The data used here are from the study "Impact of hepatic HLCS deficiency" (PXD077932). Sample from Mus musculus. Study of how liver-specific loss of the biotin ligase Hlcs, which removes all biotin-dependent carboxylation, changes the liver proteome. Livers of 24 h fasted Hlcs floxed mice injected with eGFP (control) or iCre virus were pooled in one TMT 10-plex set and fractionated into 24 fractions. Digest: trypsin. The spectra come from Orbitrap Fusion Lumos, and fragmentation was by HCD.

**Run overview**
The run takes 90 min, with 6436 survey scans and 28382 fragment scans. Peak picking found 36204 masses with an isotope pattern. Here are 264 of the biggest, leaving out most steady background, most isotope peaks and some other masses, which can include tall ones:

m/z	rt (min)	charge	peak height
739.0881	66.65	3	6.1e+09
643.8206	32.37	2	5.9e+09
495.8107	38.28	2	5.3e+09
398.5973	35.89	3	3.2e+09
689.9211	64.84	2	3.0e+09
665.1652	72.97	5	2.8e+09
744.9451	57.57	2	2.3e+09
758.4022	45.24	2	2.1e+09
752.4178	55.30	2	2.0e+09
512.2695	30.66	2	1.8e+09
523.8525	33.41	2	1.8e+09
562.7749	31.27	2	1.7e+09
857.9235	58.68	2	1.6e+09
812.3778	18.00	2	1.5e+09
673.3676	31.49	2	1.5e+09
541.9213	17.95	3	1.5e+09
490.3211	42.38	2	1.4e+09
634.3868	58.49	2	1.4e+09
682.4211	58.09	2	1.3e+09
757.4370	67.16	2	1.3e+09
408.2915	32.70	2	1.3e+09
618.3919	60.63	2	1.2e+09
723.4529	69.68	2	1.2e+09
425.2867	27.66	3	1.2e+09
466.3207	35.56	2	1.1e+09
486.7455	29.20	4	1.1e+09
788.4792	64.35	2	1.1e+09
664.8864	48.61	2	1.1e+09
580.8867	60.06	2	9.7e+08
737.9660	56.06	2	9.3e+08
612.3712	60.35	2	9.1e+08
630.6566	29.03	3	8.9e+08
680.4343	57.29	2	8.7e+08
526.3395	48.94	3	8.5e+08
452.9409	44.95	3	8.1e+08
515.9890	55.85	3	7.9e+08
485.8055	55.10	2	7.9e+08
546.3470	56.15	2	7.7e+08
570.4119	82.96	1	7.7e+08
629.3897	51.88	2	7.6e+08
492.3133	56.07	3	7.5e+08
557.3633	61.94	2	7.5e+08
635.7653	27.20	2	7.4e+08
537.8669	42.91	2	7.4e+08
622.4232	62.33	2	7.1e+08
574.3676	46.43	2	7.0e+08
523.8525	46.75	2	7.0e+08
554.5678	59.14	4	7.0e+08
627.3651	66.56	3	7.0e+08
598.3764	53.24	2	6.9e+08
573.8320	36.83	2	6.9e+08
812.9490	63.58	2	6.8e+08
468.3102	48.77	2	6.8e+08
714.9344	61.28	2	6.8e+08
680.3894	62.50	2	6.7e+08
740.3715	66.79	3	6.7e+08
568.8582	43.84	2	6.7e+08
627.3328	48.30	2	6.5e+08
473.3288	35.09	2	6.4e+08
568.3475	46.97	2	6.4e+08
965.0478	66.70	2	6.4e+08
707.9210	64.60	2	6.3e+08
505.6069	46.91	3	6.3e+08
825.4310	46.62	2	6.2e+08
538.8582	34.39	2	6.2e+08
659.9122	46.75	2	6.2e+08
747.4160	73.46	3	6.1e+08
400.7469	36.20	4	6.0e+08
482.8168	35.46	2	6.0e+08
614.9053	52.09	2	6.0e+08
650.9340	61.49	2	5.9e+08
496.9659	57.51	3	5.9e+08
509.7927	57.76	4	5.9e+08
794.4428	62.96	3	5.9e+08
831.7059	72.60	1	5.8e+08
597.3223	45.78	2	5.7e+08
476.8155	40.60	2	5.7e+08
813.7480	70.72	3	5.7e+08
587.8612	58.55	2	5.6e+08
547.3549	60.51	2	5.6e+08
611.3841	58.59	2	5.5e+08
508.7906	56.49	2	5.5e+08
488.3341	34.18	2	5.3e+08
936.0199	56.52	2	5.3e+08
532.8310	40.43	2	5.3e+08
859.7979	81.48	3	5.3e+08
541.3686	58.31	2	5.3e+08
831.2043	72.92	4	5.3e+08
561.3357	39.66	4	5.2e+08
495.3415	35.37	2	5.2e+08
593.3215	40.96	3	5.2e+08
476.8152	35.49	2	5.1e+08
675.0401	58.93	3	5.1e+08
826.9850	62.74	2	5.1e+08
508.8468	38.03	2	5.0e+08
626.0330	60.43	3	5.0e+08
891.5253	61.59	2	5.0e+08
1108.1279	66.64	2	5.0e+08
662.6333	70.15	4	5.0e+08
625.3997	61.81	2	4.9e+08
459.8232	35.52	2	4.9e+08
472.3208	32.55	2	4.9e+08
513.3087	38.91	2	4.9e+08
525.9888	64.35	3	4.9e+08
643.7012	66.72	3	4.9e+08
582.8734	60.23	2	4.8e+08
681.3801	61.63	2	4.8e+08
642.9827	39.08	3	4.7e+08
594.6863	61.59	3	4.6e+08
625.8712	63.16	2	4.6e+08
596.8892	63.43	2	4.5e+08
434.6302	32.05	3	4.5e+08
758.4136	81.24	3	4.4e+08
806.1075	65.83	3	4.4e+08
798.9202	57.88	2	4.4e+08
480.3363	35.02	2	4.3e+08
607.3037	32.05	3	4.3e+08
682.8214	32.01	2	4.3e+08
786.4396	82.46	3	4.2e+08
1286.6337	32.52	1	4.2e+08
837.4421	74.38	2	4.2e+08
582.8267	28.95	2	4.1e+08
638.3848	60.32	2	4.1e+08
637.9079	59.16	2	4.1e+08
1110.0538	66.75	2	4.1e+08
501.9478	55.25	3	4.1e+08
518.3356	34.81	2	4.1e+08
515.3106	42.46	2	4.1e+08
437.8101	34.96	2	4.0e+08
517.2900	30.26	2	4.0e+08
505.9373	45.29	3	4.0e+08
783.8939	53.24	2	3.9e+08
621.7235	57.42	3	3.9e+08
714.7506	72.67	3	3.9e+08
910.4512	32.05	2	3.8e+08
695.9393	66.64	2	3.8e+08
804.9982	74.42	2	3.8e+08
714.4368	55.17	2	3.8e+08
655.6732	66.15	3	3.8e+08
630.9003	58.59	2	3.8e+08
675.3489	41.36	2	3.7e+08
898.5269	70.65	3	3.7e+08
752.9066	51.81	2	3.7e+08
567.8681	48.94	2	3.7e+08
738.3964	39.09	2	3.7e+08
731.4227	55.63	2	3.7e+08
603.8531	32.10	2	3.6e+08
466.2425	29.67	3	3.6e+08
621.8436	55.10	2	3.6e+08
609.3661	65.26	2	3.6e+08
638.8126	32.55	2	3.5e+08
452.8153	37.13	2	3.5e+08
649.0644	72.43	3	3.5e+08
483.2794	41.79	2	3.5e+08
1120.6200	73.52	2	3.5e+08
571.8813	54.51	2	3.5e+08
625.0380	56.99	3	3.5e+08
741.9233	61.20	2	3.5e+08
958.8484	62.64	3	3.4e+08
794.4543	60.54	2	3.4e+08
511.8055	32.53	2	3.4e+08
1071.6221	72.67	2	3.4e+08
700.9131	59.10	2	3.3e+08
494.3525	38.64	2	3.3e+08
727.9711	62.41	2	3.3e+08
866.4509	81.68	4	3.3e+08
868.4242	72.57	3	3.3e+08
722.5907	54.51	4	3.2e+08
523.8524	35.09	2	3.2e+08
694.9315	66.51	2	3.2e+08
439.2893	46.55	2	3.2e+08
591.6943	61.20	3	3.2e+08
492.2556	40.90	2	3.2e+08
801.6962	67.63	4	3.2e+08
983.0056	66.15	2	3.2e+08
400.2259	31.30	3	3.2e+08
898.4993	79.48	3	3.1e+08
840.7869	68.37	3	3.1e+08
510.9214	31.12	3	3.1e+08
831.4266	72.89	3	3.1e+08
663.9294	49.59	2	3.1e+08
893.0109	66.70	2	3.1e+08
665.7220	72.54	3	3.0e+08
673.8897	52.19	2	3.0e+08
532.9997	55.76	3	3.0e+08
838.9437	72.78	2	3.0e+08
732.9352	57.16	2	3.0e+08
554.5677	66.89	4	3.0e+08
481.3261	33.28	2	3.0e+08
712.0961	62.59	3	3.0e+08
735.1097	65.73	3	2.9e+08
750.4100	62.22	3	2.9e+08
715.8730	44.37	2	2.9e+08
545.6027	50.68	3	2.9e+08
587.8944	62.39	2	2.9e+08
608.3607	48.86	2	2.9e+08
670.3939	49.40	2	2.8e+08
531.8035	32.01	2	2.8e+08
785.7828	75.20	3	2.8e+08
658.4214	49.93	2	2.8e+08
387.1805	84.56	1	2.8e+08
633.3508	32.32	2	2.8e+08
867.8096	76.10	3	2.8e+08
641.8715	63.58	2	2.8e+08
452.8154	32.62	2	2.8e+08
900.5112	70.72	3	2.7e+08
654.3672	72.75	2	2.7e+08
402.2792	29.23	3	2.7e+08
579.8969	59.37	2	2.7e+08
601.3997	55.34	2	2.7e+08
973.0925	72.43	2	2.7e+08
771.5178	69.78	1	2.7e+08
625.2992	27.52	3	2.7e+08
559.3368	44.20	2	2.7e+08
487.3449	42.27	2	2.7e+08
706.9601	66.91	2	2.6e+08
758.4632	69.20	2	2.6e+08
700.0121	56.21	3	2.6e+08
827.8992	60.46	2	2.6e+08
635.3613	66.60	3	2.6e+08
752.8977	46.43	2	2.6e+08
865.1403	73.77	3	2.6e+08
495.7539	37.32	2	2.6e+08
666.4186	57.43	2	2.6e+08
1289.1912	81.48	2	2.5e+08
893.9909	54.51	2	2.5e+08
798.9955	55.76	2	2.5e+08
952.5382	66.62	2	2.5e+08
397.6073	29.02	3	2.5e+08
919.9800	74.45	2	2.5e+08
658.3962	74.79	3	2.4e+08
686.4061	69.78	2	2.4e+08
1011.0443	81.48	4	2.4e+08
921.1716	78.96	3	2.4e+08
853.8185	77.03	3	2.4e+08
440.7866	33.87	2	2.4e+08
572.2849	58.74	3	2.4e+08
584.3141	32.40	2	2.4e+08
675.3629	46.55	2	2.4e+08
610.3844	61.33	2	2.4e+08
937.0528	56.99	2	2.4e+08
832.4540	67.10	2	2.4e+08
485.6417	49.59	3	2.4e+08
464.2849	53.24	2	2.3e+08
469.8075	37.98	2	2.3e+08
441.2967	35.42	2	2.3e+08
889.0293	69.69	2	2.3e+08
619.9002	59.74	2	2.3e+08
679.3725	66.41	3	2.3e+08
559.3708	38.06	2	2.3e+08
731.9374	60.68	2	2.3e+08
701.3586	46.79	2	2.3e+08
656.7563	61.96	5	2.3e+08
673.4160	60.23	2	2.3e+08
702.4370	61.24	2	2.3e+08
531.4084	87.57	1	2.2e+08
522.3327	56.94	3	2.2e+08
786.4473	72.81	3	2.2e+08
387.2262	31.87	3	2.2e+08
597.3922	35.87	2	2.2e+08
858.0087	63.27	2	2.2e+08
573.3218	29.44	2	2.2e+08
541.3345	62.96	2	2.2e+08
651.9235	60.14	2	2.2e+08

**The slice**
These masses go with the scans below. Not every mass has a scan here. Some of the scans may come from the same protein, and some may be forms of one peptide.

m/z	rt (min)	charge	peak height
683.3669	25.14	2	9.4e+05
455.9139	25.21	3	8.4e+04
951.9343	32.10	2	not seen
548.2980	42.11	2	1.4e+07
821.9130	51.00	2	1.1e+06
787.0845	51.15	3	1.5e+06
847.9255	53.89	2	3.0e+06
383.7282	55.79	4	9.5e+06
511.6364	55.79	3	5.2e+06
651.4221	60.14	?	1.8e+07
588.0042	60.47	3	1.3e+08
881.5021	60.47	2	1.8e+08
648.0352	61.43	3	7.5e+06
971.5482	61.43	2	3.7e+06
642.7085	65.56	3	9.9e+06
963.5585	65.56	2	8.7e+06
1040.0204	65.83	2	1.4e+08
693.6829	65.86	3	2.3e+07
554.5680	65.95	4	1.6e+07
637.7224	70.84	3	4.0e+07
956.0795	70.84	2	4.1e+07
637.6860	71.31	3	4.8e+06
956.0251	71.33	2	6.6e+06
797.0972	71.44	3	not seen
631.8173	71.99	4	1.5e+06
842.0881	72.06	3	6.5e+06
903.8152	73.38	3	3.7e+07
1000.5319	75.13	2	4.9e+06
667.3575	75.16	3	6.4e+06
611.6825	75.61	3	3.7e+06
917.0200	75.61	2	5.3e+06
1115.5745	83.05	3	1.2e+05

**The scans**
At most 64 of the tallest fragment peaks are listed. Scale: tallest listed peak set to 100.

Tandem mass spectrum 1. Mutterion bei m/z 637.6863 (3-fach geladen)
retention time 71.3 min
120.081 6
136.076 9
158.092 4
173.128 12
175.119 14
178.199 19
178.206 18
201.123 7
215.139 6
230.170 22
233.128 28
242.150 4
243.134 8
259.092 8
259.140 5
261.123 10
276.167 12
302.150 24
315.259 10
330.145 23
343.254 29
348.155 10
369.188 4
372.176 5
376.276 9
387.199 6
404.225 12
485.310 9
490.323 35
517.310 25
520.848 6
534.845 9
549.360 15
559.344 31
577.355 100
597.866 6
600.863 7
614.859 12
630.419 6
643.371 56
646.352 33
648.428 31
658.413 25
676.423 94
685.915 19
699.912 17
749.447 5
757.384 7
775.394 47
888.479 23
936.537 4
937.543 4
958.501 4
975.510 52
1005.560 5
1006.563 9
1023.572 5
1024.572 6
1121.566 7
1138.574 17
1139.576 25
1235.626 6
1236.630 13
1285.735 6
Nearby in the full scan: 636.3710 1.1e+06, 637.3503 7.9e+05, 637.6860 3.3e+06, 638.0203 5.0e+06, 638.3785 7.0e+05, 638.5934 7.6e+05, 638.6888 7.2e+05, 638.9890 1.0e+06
Fragment assignments:
  175.119 y(1)
  276.167 y(2)
  404.225 y(3)
  517.310 y(4)
  646.352 y(5)
  775.394 y(6)
  888.479 y(7)
  975.510 y(8)
  1138.574 y(9)
  1235.626 y(10)
  343.254 b(1)
  490.323 b(2)
  577.355 b(3)
  676.423 b(4)
  936.537 b(6)
  1023.572 b(7)
  158.092 y(1)-NH3
  259.140 y(2)-NH3
  387.199 y(3)-NH3
  757.384 y(6)-H2O
  559.344 b(3)-H2O
  658.413 b(4)-H2O
  1005.560 b(7)-H2O
  315.259 a(1)
  549.360 a(3)
  648.428 a(4)
  173.128 int. SL-CO
  201.123 int. SL
  215.139 int. LE-CO
  233.128 int. PY-CO
  242.150 int. LQ
  243.134 int. LE
  259.092 int. EE
  261.123 int. PY
  330.145 int. PYS-H2O
  348.155 int. PYS
  372.176 int. LEE
  120.081 imm(F)
  136.076 imm(Y)
  230.170 cleaved tag
  937.543 b(6) 13C
First choice: [TMT6plex]-IFSVPYSLEELQTR
Confidence: 0.99
Not ruled out: none close
From: UDP-glucuronosyltransferase (Ugt1a6b, K9J7B2)

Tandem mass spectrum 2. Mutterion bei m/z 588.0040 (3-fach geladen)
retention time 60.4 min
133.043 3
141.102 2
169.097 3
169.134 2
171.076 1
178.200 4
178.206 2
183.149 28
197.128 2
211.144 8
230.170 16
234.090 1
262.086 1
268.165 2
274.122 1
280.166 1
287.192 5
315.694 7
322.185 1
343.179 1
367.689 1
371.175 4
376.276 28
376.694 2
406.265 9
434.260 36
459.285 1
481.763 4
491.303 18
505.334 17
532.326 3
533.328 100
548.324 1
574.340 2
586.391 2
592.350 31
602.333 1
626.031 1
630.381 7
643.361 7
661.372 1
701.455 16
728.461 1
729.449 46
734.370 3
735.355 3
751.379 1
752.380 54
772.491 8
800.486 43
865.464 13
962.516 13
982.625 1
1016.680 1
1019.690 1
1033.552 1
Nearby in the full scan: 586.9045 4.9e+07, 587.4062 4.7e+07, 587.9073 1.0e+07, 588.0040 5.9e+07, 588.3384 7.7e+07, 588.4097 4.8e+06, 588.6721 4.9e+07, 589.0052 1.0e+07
Fragment assignments:
  376.276 y(1)
  491.303 y(2)
  592.350 y(3)
  752.380 y(4)
  376.694 y(4)²⁺
  865.464 y(5)
  962.516 y(6)
  481.763 y(6)²⁺
  1033.552 y(7)
  287.192 b(1)
  434.260 b(2)
  533.328 b(3)
  630.381 b(4)
  729.449 b(5)
  800.486 b(6)
  574.340 y(3)-H2O
  734.370 y(4)-H2O
  735.355 y(4)-NH3
  367.689 y(4)-H2O²⁺
  406.265 a(2)
  505.334 a(3)
  701.455 a(5)
  772.491 a(6)
  141.102 int. AP-CO
  169.097 int. AP
  169.134 int. VP-CO
  183.149 int. PI-CO
  197.128 int. VP
  211.144 int. PI
  234.090 int. C[Carbamidomethyl]T-CO
  262.086 int. C[Carbamidomethyl]T
  268.165 int. PVA
  274.122 int. IC[Carbamidomethyl]
  371.175 int. PIC[Carbamidomethyl]
  133.043 imm(C(cam))
  230.170 cleaved tag
First choice: [TMT6plex]-GFVPVAPIC[Carbamidomethyl]TDK[TMT6plex]
Confidence: 0.99
Not ruled out: none close
From: Putative protein-lysine deacylase ABHD14B (Abhd14b, Q8VCR7)

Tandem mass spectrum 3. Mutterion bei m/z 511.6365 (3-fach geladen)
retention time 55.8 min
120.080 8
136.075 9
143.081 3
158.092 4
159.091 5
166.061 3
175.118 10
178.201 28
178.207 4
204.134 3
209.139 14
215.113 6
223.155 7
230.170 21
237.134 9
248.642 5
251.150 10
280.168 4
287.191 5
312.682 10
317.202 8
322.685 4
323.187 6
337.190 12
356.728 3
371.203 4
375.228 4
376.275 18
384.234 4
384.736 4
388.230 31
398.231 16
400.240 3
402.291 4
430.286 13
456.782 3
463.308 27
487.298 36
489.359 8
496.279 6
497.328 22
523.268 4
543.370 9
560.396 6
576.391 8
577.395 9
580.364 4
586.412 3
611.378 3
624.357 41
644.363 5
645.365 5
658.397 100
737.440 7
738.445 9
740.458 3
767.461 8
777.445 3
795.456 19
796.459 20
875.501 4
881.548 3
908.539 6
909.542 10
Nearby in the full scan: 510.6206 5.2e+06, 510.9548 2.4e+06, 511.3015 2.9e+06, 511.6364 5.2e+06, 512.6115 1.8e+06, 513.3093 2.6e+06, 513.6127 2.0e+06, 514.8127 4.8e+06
Fragment assignments:
  175.118 y(1)
  388.230 y(4)
  487.298 y(5)
  624.357 y(6)
  312.682 y(6)²⁺
  737.440 y(7)
  317.202 b(1)
  430.286 b(2)
  543.370 b(3)
  658.397 b(4)
  795.456 b(5)
  398.231 b(5)²⁺
  908.539 b(6)
  158.092 y(1)-NH3
  215.113 y(2)-NH3
  371.203 y(4)-NH3
  777.445 b(5)-H2O
  402.291 a(2)
  767.461 a(5)
  209.139 int. HV-CO
  223.155 int. HL-CO
  237.134 int. HV
  251.150 int. HL
  230.170 cleaved tag
  738.445 y(7) 13C
  796.459 b(5) 13C
  909.542 b(6) 13C
First choice: [TMT6plex]-SLLDHLHVGVGR with an M+1 precursor
Confidence: 0.99
Not ruled out: none close
From: Metal cation symporter ZIP14 (Slc39a14, Q75N73)

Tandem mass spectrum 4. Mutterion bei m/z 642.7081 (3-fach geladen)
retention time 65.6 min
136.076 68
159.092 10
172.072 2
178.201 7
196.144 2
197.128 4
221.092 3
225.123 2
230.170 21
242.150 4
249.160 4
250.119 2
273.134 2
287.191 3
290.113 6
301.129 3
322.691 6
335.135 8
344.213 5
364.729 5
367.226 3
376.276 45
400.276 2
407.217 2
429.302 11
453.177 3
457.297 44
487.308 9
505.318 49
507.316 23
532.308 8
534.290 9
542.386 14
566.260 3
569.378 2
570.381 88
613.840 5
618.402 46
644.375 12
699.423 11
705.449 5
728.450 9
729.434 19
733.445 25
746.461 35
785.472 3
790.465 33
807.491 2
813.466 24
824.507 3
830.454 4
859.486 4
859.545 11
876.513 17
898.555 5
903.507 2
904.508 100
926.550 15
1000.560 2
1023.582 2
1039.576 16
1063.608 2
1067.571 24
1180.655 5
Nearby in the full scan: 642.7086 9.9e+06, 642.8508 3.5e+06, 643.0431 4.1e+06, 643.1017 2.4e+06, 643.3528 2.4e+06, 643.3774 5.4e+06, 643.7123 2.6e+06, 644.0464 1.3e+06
Fragment assignments:
  376.276 y(1)
  505.318 y(2)
  618.402 y(3)
  746.461 y(4)
  859.545 y(5)
  287.191 b(1)
  344.213 b(2)
  457.297 b(3)
  570.381 b(4)
  733.445 b(5)
  790.465 b(6)
  904.508 b(7)
  1067.571 b(8)
  1180.655 b(9)
  487.308 y(2)-H2O
  728.450 y(4)-H2O
  729.434 y(4)-NH3
  364.729 y(4)-H2O²⁺
  429.302 a(3)
  542.386 a(4)
  705.449 a(5)
  876.513 a(7)
  1039.576 a(8)
  172.072 int. GN
  221.092 int. YG
  242.150 int. LQ
  335.135 int. YGN
  136.076 imm(Y)
  230.170 cleaved tag
First choice: [TMT6plex]-GGLIYGNYLQLEK[TMT6plex]
Confidence: 0.99
Not ruled out: none close
From: Tryptophan 2,3-dioxygenase (Tdo2, P48776)
Likely co-fragmented peptide: [TMT6plex]-GIGIENIHYLNDGLWHMK[TMT6plex], charge 4, m/z 642.85; its peaks: b(2) 400.276, y(2) 507.316, y(3) 644.375, b(5) 699.423, b(6) 813.466, y(4) 830.454, b(7) 926.550, y(6) 1000.560, b(8) 1063.608

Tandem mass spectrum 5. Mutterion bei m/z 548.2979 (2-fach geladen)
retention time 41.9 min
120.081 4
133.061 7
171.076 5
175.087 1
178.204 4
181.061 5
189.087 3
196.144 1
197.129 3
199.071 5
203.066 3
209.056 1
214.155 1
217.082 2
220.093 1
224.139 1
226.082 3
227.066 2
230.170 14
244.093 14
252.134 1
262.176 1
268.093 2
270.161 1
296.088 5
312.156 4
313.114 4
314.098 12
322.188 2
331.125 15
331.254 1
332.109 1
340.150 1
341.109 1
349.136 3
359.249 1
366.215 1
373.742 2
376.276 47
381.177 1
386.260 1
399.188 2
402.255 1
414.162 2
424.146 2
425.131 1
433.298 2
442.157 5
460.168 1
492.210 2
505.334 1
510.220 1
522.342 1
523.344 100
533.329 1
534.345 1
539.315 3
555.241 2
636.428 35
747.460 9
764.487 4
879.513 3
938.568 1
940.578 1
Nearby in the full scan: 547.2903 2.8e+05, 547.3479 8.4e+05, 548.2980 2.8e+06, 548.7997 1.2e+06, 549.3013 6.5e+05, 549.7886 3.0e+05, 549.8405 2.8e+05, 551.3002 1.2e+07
Fragment assignments:
  376.276 y(1)
  523.344 y(2)
  636.428 y(3)
  764.487 y(4)
  879.513 y(5)
  217.082 b(2)
  332.109 b(3)
  460.168 b(4)
  359.249 y(1)-NH3
  505.334 y(2)-H2O
  747.460 y(4)-NH3
  199.071 b(2)-H2O
  314.098 b(3)-H2O
  442.157 b(4)-H2O
  555.241 b(5)-H2O
  189.087 a(2)
  203.066 int. SD
  244.093 int. DQ
  313.114 int. SDQ-H2O
  331.125 int. SDQ
  120.081 imm(F)
  230.170 cleaved tag
First choice: ESDQLFK[TMT6plex]
Confidence: 0.98
Not ruled out: none close
From: Tetratricopeptide repeat protein 39C (Ttc39c, Q8VE09)

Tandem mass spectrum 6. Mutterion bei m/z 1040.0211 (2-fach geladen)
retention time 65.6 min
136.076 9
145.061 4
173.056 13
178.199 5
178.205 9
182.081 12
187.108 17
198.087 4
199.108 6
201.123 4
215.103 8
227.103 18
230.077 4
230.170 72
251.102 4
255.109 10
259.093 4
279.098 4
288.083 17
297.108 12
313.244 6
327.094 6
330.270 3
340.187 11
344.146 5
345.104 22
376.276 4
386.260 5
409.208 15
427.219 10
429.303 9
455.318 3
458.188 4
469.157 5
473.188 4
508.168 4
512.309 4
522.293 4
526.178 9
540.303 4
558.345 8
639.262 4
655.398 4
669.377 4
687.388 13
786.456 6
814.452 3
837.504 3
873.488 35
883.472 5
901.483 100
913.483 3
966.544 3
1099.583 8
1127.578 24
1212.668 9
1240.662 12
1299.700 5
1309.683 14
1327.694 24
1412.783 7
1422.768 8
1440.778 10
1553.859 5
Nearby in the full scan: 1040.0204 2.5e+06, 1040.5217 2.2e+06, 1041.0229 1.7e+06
Fragment assignments:
  182.081 y(1)
  297.108 y(2)
  469.157 y(4)
  526.178 y(5)
  639.262 y(6)
  215.103 b(2)
  344.146 b(3)
  473.188 b(4)
  901.483 b(6)
  1127.578 b(8)
  1240.662 b(9)
  1327.694 b(10)
  1440.778 b(11)
  1553.859 b(12)
  279.098 y(2)-H2O
  508.168 y(5)-H2O
  883.472 b(6)-H2O
  1309.683 b(10)-H2O
  1422.768 b(11)-H2O
  187.108 a(2)
  873.488 a(6)
  1099.583 a(8)
  1212.668 a(9)
  1299.700 a(10)
  1412.783 a(11)
  145.061 int. GD-CO
  173.056 int. GD
  199.108 int. PE-CO
  201.123 int. LS
  227.103 int. PE
  230.077 int. GDG
  259.093 int. EE
  288.083 int. DGD
  340.187 int. PEL
  345.104 int. GDGD
  427.219 int. PELS
  429.303 int. AK[TMT6plex]
  455.318 int. K[TMT6plex]P
  540.303 int. PELSL
  558.345 int. EAK[TMT6plex]
  655.398 int. EAK[TMT6plex]P
  687.388 int. EEAK[TMT6plex]
  136.076 imm(Y)
  230.170 cleaved tag
First choice: DVEEAK[TMT6plex]PELSLLGDGDY
Confidence: 0.99
Not ruled out: none close
From: Isoamyl acetate-hydrolyzing esterase 1 homolog (Iah1, Q9DB29)

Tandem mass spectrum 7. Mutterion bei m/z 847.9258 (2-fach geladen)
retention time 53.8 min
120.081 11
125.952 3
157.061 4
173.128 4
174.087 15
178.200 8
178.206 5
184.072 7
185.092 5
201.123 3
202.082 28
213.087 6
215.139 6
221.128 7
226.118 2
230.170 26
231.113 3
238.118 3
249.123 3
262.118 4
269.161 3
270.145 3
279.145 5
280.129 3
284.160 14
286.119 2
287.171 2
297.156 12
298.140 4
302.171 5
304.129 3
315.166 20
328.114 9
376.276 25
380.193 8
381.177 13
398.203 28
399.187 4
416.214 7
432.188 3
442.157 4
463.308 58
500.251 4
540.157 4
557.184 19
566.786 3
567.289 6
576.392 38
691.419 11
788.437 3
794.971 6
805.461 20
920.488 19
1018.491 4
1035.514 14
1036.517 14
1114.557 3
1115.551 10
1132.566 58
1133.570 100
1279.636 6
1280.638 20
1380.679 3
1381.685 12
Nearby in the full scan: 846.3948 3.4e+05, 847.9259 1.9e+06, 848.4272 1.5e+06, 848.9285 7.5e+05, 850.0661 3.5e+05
Fragment assignments:
  376.276 y(1)
  463.308 y(2)
  576.392 y(3)
  691.419 y(4)
  805.461 y(5)
  920.488 y(6)
  1035.514 y(7)
  1132.566 y(8)
  566.786 y(8)²⁺
  1279.636 y(9)
  1380.679 y(10)
  202.082 b(2)
  315.166 b(3)
  416.214 b(4)
  788.437 y(5)-NH3
  1018.491 y(7)-NH3
  1114.557 y(8)-H2O
  1115.551 y(8)-NH3
  184.072 b(2)-H2O
  297.156 b(3)-H2O
  298.140 b(3)-NH3
  398.203 b(4)-H2O
  399.187 b(4)-NH3
  174.087 a(2)
  287.171 a(3)
  173.128 int. SL-CO
  185.092 int. PD-CO
  201.123 int. SL
  213.087 int. PD
  215.139 int. LT
  221.128 int. TF-CO
  231.113 int. TF-H2O
  249.123 int. TF
  284.160 int. SLT-H2O
  302.171 int. SLT
  328.114 int. PDD
  442.157 int. PDDN
  557.184 int. PDDND
  120.081 imm(F)
  230.170 cleaved tag
  1036.517 y(7) 13C
First choice: NSLTFPDDNDISK[TMT6plex]
Confidence: 0.99
Not ruled out: none close
From: Rho-associated protein kinase 1 (Rock1, P70335)

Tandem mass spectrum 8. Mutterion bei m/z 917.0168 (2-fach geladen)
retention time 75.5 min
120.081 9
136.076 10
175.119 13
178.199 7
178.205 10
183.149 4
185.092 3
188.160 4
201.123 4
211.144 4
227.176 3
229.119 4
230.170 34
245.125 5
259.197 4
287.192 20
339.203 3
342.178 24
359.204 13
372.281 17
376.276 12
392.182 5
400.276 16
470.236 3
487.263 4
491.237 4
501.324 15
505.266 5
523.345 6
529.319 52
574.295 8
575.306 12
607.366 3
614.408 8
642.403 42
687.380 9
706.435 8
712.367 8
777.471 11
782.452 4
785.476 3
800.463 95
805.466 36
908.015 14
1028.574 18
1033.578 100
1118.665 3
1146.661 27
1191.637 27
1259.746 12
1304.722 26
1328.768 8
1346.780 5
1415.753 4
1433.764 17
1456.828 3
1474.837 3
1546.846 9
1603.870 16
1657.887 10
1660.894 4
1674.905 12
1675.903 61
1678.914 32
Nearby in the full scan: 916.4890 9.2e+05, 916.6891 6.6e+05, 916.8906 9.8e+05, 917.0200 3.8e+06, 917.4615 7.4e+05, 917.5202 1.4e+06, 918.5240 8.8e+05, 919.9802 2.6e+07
Fragment assignments:
  175.119 y(1)
  359.204 y(3)
  487.263 y(4)
  574.295 y(5)
  687.380 y(6)
  800.463 y(7)
  1028.574 y(9)
  1191.637 y(10)
  1304.722 y(11)
  1433.764 y(12)
  1546.846 y(13)
  287.192 b(1)
  400.276 b(2)
  529.319 b(3)
  642.403 b(4)
  805.466 b(5)
  1033.578 b(7)
  1146.661 b(8)
  1259.746 b(9)
  1346.780 b(10)
  1474.837 b(11)
  245.125 y(2)-NH3
  342.178 y(3)-NH3
  470.236 y(4)-NH3
  782.452 y(7)-H2O
  1415.753 y(12)-H2O
  1328.768 b(10)-H2O
  1456.828 b(11)-H2O
  259.197 a(1)
  372.281 a(2)
  501.324 a(3)
  614.408 a(4)
  777.471 a(5)
  1118.665 a(8)
  908.015 p-H2O²⁺
  185.092 int. PS
  201.123 int. LS
  227.176 int. LL
  229.119 int. LD
  392.182 int. YLD
  505.266 int. LYLD
  136.076 imm(Y)
  230.170 cleaved tag
First choice: [TMT6plex]-GLELYLDLLSQPSR
Confidence: 0.99
Not ruled out: none close
From: Glutathione S-transferase theta-2 (Gstt2, Q61133)

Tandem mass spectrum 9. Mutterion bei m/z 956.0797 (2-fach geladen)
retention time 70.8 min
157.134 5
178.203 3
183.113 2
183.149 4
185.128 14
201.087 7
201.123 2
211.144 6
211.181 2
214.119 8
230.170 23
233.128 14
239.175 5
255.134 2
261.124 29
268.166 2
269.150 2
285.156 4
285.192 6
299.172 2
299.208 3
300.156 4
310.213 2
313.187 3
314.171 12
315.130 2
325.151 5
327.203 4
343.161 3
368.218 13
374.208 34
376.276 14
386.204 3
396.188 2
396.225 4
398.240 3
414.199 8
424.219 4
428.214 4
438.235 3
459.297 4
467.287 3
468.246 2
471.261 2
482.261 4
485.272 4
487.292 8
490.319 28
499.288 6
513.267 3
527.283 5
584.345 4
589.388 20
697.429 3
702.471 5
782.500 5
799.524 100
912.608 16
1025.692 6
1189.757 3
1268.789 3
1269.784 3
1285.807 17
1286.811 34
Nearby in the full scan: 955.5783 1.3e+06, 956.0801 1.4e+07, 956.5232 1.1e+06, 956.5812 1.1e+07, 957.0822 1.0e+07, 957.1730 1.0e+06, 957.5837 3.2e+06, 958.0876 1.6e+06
Fragment assignments:
  376.276 y(1)
  490.319 y(2)
  589.388 y(3)
  702.471 y(4)
  799.524 y(5)
  912.608 y(6)
  1025.692 y(7)
  1285.807 y(9)
  185.128 b(2)
  314.171 b(3)
  527.283 b(6)
  782.500 y(5)-NH3
  1268.789 y(9)-NH3
  157.134 a(2)
  499.288 a(6)
  183.149 int. LP-CO
  201.087 int. AE
  211.144 int. LP
  214.119 int. VN
  233.128 int. PY-CO
  261.124 int. PY
  300.156 int. AEV
  310.213 int. PLV
  313.187 int. VGGV
  327.203 int. LVN
  343.161 int. EVGG
  374.208 int. PYL
  487.292 int. PYLL
  584.345 int. PYLLP
  697.429 int. PYLLPL
  230.170 cleaved tag
  1269.784 y(9)-NH3 13C
First choice: IAEVGGVPYLLPLVNK[TMT6plex]
Confidence: 0.99
Not ruled out: none close
From: Ester hydrolase C11orf54 homolog (Q91V76)

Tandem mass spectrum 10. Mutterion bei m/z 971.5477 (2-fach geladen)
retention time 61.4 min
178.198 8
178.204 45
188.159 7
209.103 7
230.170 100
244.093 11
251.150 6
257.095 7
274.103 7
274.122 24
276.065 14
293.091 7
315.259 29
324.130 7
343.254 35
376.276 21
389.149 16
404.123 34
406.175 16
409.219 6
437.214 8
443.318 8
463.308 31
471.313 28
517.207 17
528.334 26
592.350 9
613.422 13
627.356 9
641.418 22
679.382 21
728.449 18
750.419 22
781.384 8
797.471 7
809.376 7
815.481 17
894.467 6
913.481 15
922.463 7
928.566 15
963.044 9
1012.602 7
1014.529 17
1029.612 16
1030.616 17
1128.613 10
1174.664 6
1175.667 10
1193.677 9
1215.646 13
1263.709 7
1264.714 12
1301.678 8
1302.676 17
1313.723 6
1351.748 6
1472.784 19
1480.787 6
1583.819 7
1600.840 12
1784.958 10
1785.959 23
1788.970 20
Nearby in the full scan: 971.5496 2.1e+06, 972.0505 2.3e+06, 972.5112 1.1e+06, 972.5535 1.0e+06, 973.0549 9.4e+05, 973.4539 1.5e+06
Fragment assignments:
  376.276 y(1)
  463.308 y(2)
  592.350 y(3)
  679.382 y(4)
  750.419 y(5)
  913.481 y(6)
  1014.529 y(7)
  1301.678 y(10)
  343.254 b(1)
  471.313 b(2)
  528.334 b(3)
  641.418 b(4)
  728.449 b(5)
  815.481 b(6)
  928.566 b(7)
  1029.612 b(8)
  1263.709 b(10)
  797.471 b(6)-H2O
  1174.664 b(9)-H2O
  315.259 a(1)
  443.318 a(2)
  613.422 a(4)
  230.170 cleaved tag
  1030.616 b(8) 13C
First choice: [TMT6plex]-LQGLSSLTYASESK[TMT6plex]
Confidence: 0.99
Not ruled out: none close
From: Tetratricopeptide repeat protein 39C (Ttc39c, Q8VE09)

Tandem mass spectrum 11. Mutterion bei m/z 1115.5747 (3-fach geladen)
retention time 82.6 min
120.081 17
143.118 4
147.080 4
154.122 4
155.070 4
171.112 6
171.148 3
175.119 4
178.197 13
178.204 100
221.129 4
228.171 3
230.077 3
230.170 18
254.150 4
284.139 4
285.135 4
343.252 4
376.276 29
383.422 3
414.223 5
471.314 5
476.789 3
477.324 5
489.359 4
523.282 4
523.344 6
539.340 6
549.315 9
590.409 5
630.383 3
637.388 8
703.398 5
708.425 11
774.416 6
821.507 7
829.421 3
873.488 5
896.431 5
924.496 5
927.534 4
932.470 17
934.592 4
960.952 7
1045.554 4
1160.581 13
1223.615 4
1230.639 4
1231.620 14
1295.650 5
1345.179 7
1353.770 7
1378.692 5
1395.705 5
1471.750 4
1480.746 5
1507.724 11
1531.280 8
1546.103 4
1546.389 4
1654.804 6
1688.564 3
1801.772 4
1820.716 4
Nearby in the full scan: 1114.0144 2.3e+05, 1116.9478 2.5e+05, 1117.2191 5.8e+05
Fragment assignments:
  376.276 y(1)
  523.344 y(2)
  637.388 y(3)
  708.425 y(4)
  821.507 y(5)
  934.592 y(6)
  1353.770 y(10)
  471.314 b(3)
  703.398 b(5)
  932.470 b(7)
  1045.554 b(8)
  1160.581 b(9)
  1231.620 b(10)
  1378.692 b(11)
  1507.724 b(12)
  1654.804 b(13)
  896.431 b(14)²⁺
  960.952 b(15)²⁺
  120.081 imm(F)
  230.170 cleaved tag
First choice: [TMT6plex]-AGLTMNDIDAFEFHEAFSGQILANFK[TMT6plex]
Confidence: 0.99
Not ruled out: none close
From: Trifunctional enzyme subunit beta, mitochondrial (Hadhb, Q99JY0)

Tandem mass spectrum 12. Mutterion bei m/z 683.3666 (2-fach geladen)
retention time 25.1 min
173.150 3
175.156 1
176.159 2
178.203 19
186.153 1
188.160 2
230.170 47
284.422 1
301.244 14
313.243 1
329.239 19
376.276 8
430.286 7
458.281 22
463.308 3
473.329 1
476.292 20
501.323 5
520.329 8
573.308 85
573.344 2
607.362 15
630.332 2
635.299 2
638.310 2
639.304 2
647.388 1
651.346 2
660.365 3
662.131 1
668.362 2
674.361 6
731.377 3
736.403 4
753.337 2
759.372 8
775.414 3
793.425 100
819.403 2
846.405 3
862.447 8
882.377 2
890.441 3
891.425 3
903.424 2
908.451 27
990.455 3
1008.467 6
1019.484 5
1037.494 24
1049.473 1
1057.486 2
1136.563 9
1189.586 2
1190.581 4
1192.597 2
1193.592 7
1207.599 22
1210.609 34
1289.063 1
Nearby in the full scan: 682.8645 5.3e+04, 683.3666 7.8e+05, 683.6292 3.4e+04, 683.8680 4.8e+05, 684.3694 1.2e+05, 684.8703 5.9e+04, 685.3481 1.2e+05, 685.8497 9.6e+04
Fragment assignments:
  376.276 y(1)
  463.308 y(2)
  520.329 y(3)
  607.362 y(4)
  736.403 y(5)
  793.425 y(6)
  908.451 y(7)
  1037.494 y(8)
  329.239 b(1)
  458.281 b(2)
  573.308 b(3)
  630.332 b(4)
  759.372 b(5)
  846.405 b(6)
  903.424 b(7)
  990.455 b(8)
  775.414 y(6)-H2O
  890.441 y(7)-H2O
  891.425 y(7)-NH3
  1019.484 y(8)-H2O
  301.244 a(1)
  430.286 a(2)
  731.377 a(5)
  674.361 p-H2O²⁺
  230.170 cleaved tag
First choice: [TMT6plex]-VEN[Deamidated]GESGSK[TMT6plex]
Confidence: 0.99
Not ruled out: none close
From: Myosin light chain kinase, smooth muscle (Mylk, Q6PDN3)

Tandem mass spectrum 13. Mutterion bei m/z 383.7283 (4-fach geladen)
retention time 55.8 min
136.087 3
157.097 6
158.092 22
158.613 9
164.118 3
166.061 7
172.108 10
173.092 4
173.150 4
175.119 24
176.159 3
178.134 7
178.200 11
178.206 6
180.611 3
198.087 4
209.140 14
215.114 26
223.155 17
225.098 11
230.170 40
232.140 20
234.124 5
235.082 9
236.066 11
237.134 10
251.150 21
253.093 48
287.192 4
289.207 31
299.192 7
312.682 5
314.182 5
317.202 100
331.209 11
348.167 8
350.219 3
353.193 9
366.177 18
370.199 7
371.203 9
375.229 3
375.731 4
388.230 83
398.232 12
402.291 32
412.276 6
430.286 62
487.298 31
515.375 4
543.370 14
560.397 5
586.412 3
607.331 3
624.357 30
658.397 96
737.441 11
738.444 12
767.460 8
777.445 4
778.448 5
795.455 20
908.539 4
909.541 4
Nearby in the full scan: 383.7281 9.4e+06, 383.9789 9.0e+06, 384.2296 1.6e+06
Fragment assignments:
  175.119 y(1)
  232.140 y(2)
  331.209 y(3)
  388.230 y(4)
  487.298 y(5)
  624.357 y(6)
  312.682 y(6)²⁺
  737.441 y(7)
  317.202 b(1)
  430.286 b(2)
  543.370 b(3)
  658.397 b(4)
  795.455 b(5)
  398.232 b(5)²⁺
  908.539 b(6)
  158.092 y(1)-NH3
  215.114 y(2)-NH3
  314.182 y(3)-NH3
  371.203 y(4)-NH3
  607.331 y(6)-NH3
  412.276 b(2)-H2O
  777.445 b(5)-H2O
  289.207 a(1)
  402.291 a(2)
  515.375 a(3)
  767.460 a(5)
  157.097 int. VG
  209.140 int. HV-CO
  223.155 int. HL-CO
  225.098 int. DH-CO
  237.134 int. HV
  251.150 int. HL
  253.093 int. DH
  350.219 int. LHV
  366.177 int. LDH
  230.170 cleaved tag
  909.541 b(6) 13C
First choice: [TMT6plex]-SLLDHLHVGVGR
Confidence: 0.99
Not ruled out: none close
From: Metal cation symporter ZIP14 (Slc39a14, Q75N73)

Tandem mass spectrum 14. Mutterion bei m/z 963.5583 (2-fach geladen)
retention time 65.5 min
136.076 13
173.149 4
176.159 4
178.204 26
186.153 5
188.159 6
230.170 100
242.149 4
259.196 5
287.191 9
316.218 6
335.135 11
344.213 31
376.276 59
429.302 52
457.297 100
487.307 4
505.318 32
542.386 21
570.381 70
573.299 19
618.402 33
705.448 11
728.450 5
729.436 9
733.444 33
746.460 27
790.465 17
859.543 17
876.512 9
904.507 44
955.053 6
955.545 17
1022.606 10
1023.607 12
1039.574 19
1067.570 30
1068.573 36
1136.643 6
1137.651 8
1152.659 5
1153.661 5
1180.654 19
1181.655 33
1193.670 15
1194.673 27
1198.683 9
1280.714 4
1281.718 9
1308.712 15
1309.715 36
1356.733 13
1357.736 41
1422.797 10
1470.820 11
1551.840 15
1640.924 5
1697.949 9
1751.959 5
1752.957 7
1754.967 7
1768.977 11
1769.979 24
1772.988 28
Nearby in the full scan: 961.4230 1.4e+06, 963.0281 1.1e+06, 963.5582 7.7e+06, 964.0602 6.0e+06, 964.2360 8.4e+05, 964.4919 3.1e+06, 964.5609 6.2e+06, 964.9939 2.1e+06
The same neutral mass as scan 4, in a different charge state and at about the same time. The peaks in common include scan 4's b(7), b(8), b(9), y(1), y(2), y(3), y(4) and y(5).
Fragment assignments:
  376.276 y(1)
  505.318 y(2)
  618.402 y(3)
  746.460 y(4)
  859.543 y(5)
  1022.606 y(6)
  1136.643 y(7)
  1193.670 y(8)
  1356.733 y(9)
  287.191 b(1)
  344.213 b(2)
  457.297 b(3)
  570.381 b(4)
  733.444 b(5)
  790.465 b(6)
  904.507 b(7)
  1067.570 b(8)
  1180.654 b(9)
  1308.712 b(10)
  487.307 y(2)-H2O
  728.450 y(4)-H2O
  729.436 y(4)-NH3
  259.196 a(1)
  316.218 a(2)
  429.302 a(3)
  542.386 a(4)
  705.448 a(5)
  876.512 a(7)
  1039.574 a(8)
  1152.659 a(9)
  1280.714 a(10)
  955.053 p-NH3²⁺
  242.149 int. LQ
  335.135 int. YGN
  136.076 imm(Y)
  230.170 cleaved tag
  1023.607 y(6) 13C
  1068.573 b(8) 13C
  1137.651 y(7) 13C
  1153.661 a(9) 13C
First choice: [TMT6plex]-GGLIYGNYLQLEK[TMT6plex]
Confidence: 0.99
Not ruled out: none close
From: Tryptophan 2,3-dioxygenase (Tdo2, P48776)

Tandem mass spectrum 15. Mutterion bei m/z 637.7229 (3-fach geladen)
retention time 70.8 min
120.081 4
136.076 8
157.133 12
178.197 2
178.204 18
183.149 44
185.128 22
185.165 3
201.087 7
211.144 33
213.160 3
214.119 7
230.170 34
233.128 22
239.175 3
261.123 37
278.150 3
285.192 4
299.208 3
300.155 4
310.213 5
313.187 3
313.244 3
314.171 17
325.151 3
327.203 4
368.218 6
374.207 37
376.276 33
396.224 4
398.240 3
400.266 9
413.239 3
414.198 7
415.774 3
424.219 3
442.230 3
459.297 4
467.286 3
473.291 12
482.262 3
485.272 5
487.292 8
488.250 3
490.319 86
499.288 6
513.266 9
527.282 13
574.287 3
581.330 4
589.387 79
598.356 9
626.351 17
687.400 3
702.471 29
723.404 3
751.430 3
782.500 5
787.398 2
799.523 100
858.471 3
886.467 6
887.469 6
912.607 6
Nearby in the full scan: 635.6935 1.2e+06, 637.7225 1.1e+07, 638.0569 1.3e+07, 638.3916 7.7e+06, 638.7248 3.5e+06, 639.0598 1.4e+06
Same neutral mass as scan 9, at another charge and at about the same time. Recurring here: scan 9's b(3), b(6), y(1), y(2), y(3), y(4), y(5) and y(6).
Fragment assignments:
  376.276 y(1)
  490.319 y(2)
  589.387 y(3)
  702.471 y(4)
  799.523 y(5)
  400.266 y(5)²⁺
  912.607 y(6)
  185.128 b(2)
  314.171 b(3)
  413.239 b(4)
  527.282 b(6)
  626.351 b(7)
  723.404 b(8)
  886.467 b(9)
  473.291 y(2)-NH3
  782.500 y(5)-NH3
  157.133 a(2)
  499.288 a(6)
  598.356 a(7)
  858.471 a(9)
  183.149 int. LP-CO
  185.165 int. LV-CO
  201.087 int. AE
  211.144 int. LP
  213.160 int. LV
  214.119 int. VN
  233.128 int. PY-CO
  261.123 int. PY
  300.155 int. AEV
  310.213 int. PLV
  313.187 int. VGGV
  327.203 int. LVN
  374.207 int. PYL
  487.292 int. PYLL
  136.076 imm(Y)
  230.170 cleaved tag
  887.469 b(9) 13C
First choice: IAEVGGVPYLLPLVNK[TMT6plex]
Confidence: 0.99
Not ruled out: none close
From: Ester hydrolase C11orf54 homolog (Q91V76)

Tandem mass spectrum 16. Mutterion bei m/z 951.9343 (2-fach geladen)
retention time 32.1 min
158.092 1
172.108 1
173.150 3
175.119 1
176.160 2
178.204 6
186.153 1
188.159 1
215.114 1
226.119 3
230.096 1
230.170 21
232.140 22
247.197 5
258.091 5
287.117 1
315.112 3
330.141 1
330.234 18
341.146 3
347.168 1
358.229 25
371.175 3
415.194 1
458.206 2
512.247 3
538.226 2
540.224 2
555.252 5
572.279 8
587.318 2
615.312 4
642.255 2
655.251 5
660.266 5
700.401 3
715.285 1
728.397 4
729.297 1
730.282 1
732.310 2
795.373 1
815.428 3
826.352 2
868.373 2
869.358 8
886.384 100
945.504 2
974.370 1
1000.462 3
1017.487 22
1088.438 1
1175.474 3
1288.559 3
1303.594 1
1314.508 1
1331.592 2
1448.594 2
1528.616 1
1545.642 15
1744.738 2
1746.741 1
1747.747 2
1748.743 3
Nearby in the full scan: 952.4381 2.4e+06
Fragment assignments:
  175.119 y(1)
  232.140 y(2)
  347.168 y(3)
  572.279 y(5)
  732.310 y(6)
  886.384 y(8)
  1088.438 y(10)
  1175.474 y(11)
  1288.559 y(12)
  1448.594 y(13)
  1545.642 y(14)
  358.229 b(1)
  615.312 b(3)
  728.397 b(4)
  815.428 b(5)
  1017.487 b(7)
  1331.592 b(10)
  158.092 y(1)-NH3
  215.114 y(2)-NH3
  330.141 y(3)-NH3
  555.252 y(5)-NH3
  715.285 y(6)-NH3
  868.373 y(8)-H2O
  869.358 y(8)-NH3
  1528.616 y(14)-NH3
  1000.462 b(7)-NH3
  330.234 a(1)
  587.318 a(3)
  700.401 a(4)
  1303.594 a(10)
  226.119 int. PQ
  230.096 int. PC[Carbamidomethyl]-CO
  258.091 int. PC[Carbamidomethyl]
  315.112 int. PGC[Carbamidomethyl]
  341.146 int. PQD
  371.175 int. PC[Carbamidomethyl]L
  458.206 int. PC[Carbamidomethyl]LS
  540.224 int. PGC[Carbamidomethyl]PQ
  655.251 int. PGC[Carbamidomethyl]PQD
  660.266 int. PC[Carbamidomethyl]LSSD
  230.170 cleaved tag
First choice: [TMT6plex]-QPC[Carbamidomethyl]LSSDPGC[Carbamidomethyl]PQDGR
Confidence: 0.99
Not ruled out: none close
From: Biotinidase (Btd, Q8CIF4)

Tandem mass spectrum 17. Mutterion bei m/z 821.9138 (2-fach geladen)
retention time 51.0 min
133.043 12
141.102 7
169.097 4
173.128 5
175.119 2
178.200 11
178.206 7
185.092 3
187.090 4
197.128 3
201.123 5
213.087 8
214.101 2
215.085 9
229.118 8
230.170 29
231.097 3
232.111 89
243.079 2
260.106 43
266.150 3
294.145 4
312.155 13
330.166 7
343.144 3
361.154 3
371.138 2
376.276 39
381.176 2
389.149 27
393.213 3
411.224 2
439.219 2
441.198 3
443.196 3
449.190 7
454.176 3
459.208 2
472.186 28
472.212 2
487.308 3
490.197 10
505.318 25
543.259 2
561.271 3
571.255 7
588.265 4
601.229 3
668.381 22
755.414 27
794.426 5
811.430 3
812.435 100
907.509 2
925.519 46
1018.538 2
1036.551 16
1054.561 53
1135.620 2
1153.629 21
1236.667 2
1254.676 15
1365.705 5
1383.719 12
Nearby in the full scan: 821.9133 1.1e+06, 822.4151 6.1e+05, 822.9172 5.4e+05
Fragment assignments:
  376.276 y(1)
  505.318 y(2)
  668.381 y(3)
  755.414 y(4)
  812.435 y(5)
  925.519 y(6)
  1054.561 y(7)
  1153.629 y(8)
  1254.676 y(9)
  1383.719 y(10)
  260.106 b(2)
  389.149 b(3)
  490.197 b(4)
  487.308 y(2)-H2O
  794.426 y(5)-H2O
  907.509 y(6)-H2O
  1036.551 y(7)-H2O
  1135.620 y(8)-H2O
  1236.667 y(9)-H2O
  1365.705 y(10)-H2O
  371.138 b(3)-H2O
  472.186 b(4)-H2O
  571.255 b(5)-H2O
  133.043 a(1)
  232.111 a(2)
  361.154 a(3)
  173.128 int. TV-CO
  201.123 int. TV
  213.087 int. ET-H2O
  229.118 int. VE
  231.097 int. ET
  312.155 int. VET-H2O
  330.166 int. VET
  459.208 int. ETVE
  230.170 cleaved tag
First choice: C[Carbamidomethyl]VETVELGSYEK[TMT6plex]
Confidence: 0.99
Not ruled out: none close
From: Pleckstrin homology domain-containing family O member 2 (Plekho2, Q8K124)

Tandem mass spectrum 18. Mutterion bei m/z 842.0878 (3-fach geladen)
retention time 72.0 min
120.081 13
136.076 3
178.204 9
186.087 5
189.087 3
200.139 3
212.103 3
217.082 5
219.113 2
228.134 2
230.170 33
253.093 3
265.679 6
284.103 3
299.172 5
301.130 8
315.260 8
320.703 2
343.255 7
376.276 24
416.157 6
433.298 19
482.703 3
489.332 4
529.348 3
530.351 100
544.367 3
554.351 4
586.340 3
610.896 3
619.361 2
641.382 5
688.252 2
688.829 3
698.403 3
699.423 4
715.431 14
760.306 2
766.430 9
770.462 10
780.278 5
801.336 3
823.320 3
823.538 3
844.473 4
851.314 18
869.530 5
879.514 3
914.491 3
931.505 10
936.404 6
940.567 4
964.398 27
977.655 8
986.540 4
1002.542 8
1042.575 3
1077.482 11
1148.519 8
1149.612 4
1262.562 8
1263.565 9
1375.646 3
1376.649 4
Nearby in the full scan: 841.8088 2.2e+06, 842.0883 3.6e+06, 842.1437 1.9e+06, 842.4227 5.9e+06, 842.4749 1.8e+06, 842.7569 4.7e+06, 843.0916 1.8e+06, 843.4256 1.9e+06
Fragment assignments:
  376.276 y(1)
  433.298 y(2)
  530.351 y(3)
  265.679 y(3)²⁺
  715.431 y(5)
  844.473 y(6)
  931.505 y(7)
  1002.542 y(8)
  1149.612 y(9)
  301.130 b(2)
  416.157 b(3)
  780.278 b(6)
  851.314 b(7)
  964.398 b(8)
  482.703 b(8)²⁺
  1077.482 b(9)
  1148.519 b(10)
  1262.562 b(11)
  1375.646 b(12)
  641.382 y(4)-NH3
  698.403 y(5)-NH3
  823.320 a(7)
  936.404 a(8)
  186.087 int. AN
  189.087 int. SE-CO
  200.139 int. NL-CO
  217.082 int. SE
  219.113 int. FA
  228.134 int. NL
  253.093 int. HD
  299.172 int. LAN
  120.081 imm(F)
  136.076 imm(Y)
  230.170 cleaved tag
  1263.565 b(11) 13C
  1376.649 b(12) 13C
First choice: YHDFGC[Carbamidomethyl]ALLANLFASEGQPGK[TMT6plex]
Confidence: 0.99
Not ruled out: none close
From: Ester hydrolase C11orf54 homolog (Q91V76)

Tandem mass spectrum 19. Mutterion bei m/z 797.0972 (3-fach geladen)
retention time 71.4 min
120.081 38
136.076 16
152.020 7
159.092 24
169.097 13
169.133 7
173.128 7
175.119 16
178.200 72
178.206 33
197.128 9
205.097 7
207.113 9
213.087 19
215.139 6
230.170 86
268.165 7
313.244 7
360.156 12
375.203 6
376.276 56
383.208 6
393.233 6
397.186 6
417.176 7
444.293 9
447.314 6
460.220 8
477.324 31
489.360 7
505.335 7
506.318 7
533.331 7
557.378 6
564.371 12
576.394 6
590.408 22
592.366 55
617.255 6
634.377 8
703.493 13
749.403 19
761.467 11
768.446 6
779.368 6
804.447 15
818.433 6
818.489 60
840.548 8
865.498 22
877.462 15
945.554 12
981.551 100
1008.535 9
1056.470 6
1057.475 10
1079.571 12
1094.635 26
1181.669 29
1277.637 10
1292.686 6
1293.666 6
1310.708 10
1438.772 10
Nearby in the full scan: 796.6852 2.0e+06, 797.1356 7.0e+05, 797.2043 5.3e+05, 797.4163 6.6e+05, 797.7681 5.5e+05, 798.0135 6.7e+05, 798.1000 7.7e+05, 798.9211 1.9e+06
Fragment assignments:
  175.119 y(1)
  444.293 y(4)
  557.378 y(5)
  761.467 y(7)
  818.489 y(8)
  981.551 y(9)
  1094.635 y(10)
  1181.669 y(11)
  1310.708 y(12)
  1438.772 y(14)
  592.366 b(3)
  804.447 b(5)
  1008.535 b(7)
  1079.571 b(8)
  1277.637 b(10)-H2O
  207.113 a(2)
  564.371 a(3)
  205.097 int. FG
  213.087 int. PD
  360.156 int. PDF
  375.203 int. GGFL
  417.176 int. PDFG
  505.335 int. FK[TMT6plex]
  617.255 int. PDFGAE
  120.081 imm(F)
  136.076 imm(Y)
  230.170 cleaved tag
First choice: SFK[TMT6plex]PDFGAESIYGGFLLGVR
Confidence: 0.99
Not ruled out: none close
From: Coatomer subunit beta' (Copb2, O55029)

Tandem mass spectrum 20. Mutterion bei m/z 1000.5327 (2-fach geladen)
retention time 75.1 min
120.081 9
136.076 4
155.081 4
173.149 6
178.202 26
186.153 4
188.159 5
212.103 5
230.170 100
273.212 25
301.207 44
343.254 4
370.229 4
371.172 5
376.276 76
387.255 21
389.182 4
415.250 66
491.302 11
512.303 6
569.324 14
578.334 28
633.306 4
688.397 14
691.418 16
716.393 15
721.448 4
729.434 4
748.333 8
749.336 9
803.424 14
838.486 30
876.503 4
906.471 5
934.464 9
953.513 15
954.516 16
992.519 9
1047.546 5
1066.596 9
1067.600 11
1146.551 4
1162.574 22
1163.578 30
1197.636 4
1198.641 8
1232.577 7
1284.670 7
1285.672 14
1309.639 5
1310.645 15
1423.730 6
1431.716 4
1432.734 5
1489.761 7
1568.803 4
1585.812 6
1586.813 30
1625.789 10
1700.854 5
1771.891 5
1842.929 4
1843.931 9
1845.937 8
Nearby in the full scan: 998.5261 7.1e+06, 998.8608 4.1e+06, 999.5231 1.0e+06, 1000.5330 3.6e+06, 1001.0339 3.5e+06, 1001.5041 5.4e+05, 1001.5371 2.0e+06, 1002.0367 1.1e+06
Fragment assignments:
  376.276 y(1)
  491.302 y(2)
  578.334 y(3)
  691.418 y(4)
  838.486 y(5)
  953.513 y(6)
  1066.596 y(7)
  1197.636 y(8)
  1284.670 y(9)
  1585.812 y(12)
  301.207 b(1)
  415.250 b(2)
  512.303 b(3)
  569.324 b(4)
  716.393 b(5)
  803.424 b(6)
  934.464 b(7)
  1047.546 b(8)
  1162.574 b(9)
  1309.639 b(10)
  273.212 a(1)
  387.255 a(2)
  688.397 a(5)
  906.471 a(7)
  155.081 int. PG
  212.103 int. NP
  389.182 int. PGFS
  633.306 int. PGFSML
  120.081 imm(F)
  230.170 cleaved tag
  954.516 y(6) 13C
  1067.600 y(7) 13C
  1163.578 b(9) 13C
First choice: [TMT6plex]-ANPGFSMLDFLSDK[TMT6plex]
Confidence: 0.99
Not ruled out: none close
From: Adipocyte plasma membrane-associated protein (Apmap, Q9D7N9)

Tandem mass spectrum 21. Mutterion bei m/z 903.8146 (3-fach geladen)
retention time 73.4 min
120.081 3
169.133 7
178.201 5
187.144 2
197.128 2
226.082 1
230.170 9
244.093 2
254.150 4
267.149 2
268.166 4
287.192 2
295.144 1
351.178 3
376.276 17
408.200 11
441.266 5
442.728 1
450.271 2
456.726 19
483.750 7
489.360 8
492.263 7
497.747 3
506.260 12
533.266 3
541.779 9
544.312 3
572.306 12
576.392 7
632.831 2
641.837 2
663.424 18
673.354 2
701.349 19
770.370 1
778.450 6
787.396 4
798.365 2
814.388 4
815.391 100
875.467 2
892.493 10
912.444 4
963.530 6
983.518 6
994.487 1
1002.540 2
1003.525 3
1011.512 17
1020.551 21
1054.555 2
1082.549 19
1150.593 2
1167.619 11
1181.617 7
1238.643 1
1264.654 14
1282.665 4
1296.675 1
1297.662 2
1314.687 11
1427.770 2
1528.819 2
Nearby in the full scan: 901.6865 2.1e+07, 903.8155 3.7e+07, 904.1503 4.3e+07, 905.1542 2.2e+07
Fragment assignments:
  376.276 y(1)
  489.360 y(2)
  576.392 y(3)
  663.424 y(4)
  778.450 y(5)
  892.493 y(6)
  963.530 y(7)
  1020.551 y(8)
  1167.619 y(9)
  1314.687 y(10)
  1427.770 y(11)
  1528.819 y(12)
  287.192 b(1)
  441.266 b(3)
  572.306 b(4)
  701.349 b(5)
  815.391 b(6)
  912.444 b(7)
  1011.512 b(8)
  1082.549 b(9)
  1181.617 b(10)
  1282.665 b(11)
  875.467 y(6)-NH3
  1002.540 y(8)-H2O
  1003.525 y(8)-NH3
  1150.593 y(9)-NH3
  1296.675 y(10)-H2O
  1297.662 y(10)-NH3
  798.365 b(6)-NH3
  994.487 b(8)-NH3
  1264.654 b(11)-H2O
  544.312 a(4)
  673.354 a(5)
  787.396 a(6)
  983.518 a(8)
  1054.555 a(9)
  169.133 int. PV-CO
  197.128 int. PV
  226.082 int. EN-H2O
  244.093 int. EN
  267.149 int. FF-CO
  268.166 int. PVA
  295.144 int. FF
  120.081 imm(F)
  230.170 cleaved tag
First choice: [TMT6plex]-GPGMENPVAVTIFFGANDSSLK[TMT6plex]
Confidence: 0.99
Not ruled out: none close
From: Isoamyl acetate-hydrolyzing esterase 1 homolog (Iah1, Q9DB29)

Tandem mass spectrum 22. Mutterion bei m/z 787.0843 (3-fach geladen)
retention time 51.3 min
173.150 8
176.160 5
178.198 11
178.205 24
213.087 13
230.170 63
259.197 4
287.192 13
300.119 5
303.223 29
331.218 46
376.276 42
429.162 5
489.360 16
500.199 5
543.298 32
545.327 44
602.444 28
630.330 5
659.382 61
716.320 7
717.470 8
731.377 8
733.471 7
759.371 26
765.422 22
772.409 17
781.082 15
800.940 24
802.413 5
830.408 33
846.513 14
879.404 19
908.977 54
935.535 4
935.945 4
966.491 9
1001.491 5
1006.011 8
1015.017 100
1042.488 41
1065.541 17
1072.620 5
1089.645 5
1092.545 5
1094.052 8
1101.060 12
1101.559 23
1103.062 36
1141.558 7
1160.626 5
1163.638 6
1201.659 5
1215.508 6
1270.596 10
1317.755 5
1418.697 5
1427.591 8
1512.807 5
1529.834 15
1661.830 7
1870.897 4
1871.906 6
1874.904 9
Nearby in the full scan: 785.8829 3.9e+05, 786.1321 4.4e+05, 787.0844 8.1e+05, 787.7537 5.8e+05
Fragment assignments:
  376.276 y(1)
  489.360 y(2)
  602.444 y(3)
  717.470 y(4)
  846.513 y(5)
  1089.645 y(7)
  545.327 y(7)²⁺
  1317.755 y(9)
  659.382 y(9)²⁺
  1529.834 y(11)
  765.422 y(11)²⁺
  800.940 y(12)²⁺
  908.977 y(14)²⁺
  966.491 y(15)²⁺
  1015.017 y(16)²⁺
  331.218 b(1)
  543.298 b(3)
  630.330 b(4)
  759.371 b(5)
  830.408 b(6)
  1042.488 b(8)
  1141.558 b(9)
  1270.596 b(10)
  879.404 b(14)²⁺
  1870.897 b(15)
  935.945 b(15)²⁺
  1072.620 y(7)-NH3
  1201.659 y(8)-NH3
  1512.807 y(11)-NH3
  1006.011 y(16)-H2O²⁺
  303.223 a(1)
  731.377 a(5)
  802.413 a(6)
  781.082 p-H2O³⁺
  213.087 int. PD
  300.119 int. PDS
  429.162 int. PDSE
  500.199 int. PDSEA
  230.170 cleaved tag
  1871.906 b(15) 13C
First choice: [TMT6plex]-TPDSEAPDVESREDLIK[TMT6plex]
Confidence: 0.99
Not ruled out: none close
From: Protein phosphatase 1 regulatory subunit 21 (Ppp1r21, Q3TDD9)

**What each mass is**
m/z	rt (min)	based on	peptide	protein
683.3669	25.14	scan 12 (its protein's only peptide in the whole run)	[TMT6plex]-VEN[Deamidated]GESGSK[TMT6plex]	Mylk (rests on one peptide)
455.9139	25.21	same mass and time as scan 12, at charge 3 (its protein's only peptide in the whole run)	[TMT6plex]-VEN[Deamidated]GESGSK[TMT6plex]	Mylk (rests on one peptide)
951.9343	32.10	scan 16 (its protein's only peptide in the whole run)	[TMT6plex]-QPC[Carbamidomethyl]LSSDPGC[Carbamidomethyl]PQDGR	Btd (rests on one peptide)
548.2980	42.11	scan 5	ESDQLFK[TMT6plex]	Ttc39c
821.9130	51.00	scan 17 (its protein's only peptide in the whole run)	C[Carbamidomethyl]VETVELGSYEK[TMT6plex]	Plekho2 (rests on one peptide)
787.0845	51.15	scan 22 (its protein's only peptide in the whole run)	[TMT6plex]-TPDSEAPDVESREDLIK[TMT6plex]	Ppp1r21 (rests on one peptide)
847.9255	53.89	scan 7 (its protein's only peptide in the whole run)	NSLTFPDDNDISK[TMT6plex]	Rock1 (rests on one peptide)
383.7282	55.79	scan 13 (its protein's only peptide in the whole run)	[TMT6plex]-SLLDHLHVGVGR	Slc39a14 (rests on one peptide)
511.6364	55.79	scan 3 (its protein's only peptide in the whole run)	[TMT6plex]-SLLDHLHVGVGR with an M+1 precursor	Slc39a14 (rests on one peptide)
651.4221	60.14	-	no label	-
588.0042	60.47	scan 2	[TMT6plex]-GFVPVAPIC[Carbamidomethyl]TDK[TMT6plex]	Abhd14b
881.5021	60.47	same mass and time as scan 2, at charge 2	[TMT6plex]-GFVPVAPIC[Carbamidomethyl]TDK[TMT6plex]	Abhd14b
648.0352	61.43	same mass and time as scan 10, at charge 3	[TMT6plex]-LQGLSSLTYASESK[TMT6plex]	Ttc39c
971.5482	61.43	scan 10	[TMT6plex]-LQGLSSLTYASESK[TMT6plex]	Ttc39c
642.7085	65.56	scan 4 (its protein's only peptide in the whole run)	[TMT6plex]-GGLIYGNYLQLEK[TMT6plex]	Tdo2 (rests on one peptide)
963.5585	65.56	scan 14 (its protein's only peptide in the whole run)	[TMT6plex]-GGLIYGNYLQLEK[TMT6plex]	Tdo2 (rests on one peptide)
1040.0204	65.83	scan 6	DVEEAK[TMT6plex]PELSLLGDGDY	Iah1
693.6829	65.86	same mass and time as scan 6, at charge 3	DVEEAK[TMT6plex]PELSLLGDGDY	Iah1
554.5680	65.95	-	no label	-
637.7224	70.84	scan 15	IAEVGGVPYLLPLVNK[TMT6plex]	Ester hydrolase C11orf54 homolog (Q91V76)
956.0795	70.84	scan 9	IAEVGGVPYLLPLVNK[TMT6plex]	Ester hydrolase C11orf54 homolog (Q91V76)
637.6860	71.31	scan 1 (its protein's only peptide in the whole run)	[TMT6plex]-IFSVPYSLEELQTR	Ugt1a6b (rests on one peptide)
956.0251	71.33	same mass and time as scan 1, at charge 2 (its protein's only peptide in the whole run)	[TMT6plex]-IFSVPYSLEELQTR	Ugt1a6b (rests on one peptide)
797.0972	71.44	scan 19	SFK[TMT6plex]PDFGAESIYGGFLLGVR	Copb2
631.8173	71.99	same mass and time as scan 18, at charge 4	YHDFGC[Carbamidomethyl]ALLANLFASEGQPGK[TMT6plex]	Ester hydrolase C11orf54 homolog (Q91V76)
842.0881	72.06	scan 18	YHDFGC[Carbamidomethyl]ALLANLFASEGQPGK[TMT6plex]	Ester hydrolase C11orf54 homolog (Q91V76)
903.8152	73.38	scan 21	[TMT6plex]-GPGMENPVAVTIFFGANDSSLK[TMT6plex]	Iah1
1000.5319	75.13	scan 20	[TMT6plex]-ANPGFSMLDFLSDK[TMT6plex]	Apmap
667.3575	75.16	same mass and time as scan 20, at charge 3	[TMT6plex]-ANPGFSMLDFLSDK[TMT6plex]	Apmap
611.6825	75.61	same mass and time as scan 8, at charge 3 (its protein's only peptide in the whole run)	[TMT6plex]-GLELYLDLLSQPSR	Gstt2 (rests on one peptide)
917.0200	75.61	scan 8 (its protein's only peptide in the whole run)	[TMT6plex]-GLELYLDLLSQPSR	Gstt2 (rests on one peptide)
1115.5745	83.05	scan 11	[TMT6plex]-AGLTMNDIDAFEFHEAFSGQILANFK[TMT6plex]	Hadhb

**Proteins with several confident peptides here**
- Scans 5 and 10: 2 peptides of Tetratricopeptide repeat protein 39C (Ttc39c, Q8VE09). These scans cover residues 44-50 and 248-261 of its 580 residues.
- Scans 6 and 21: 2 peptides of Isoamyl acetate-hydrolyzing esterase 1 homolog (Iah1, Q9DB29). These scans cover residues 73-94 and 233-249 of its 249 residues.
- Scans 9, 15 and 18: 2 peptides of Ester hydrolase C11orf54 homolog (Q91V76). These scans cover residues 59-74 and 149-169 of its 315 residues.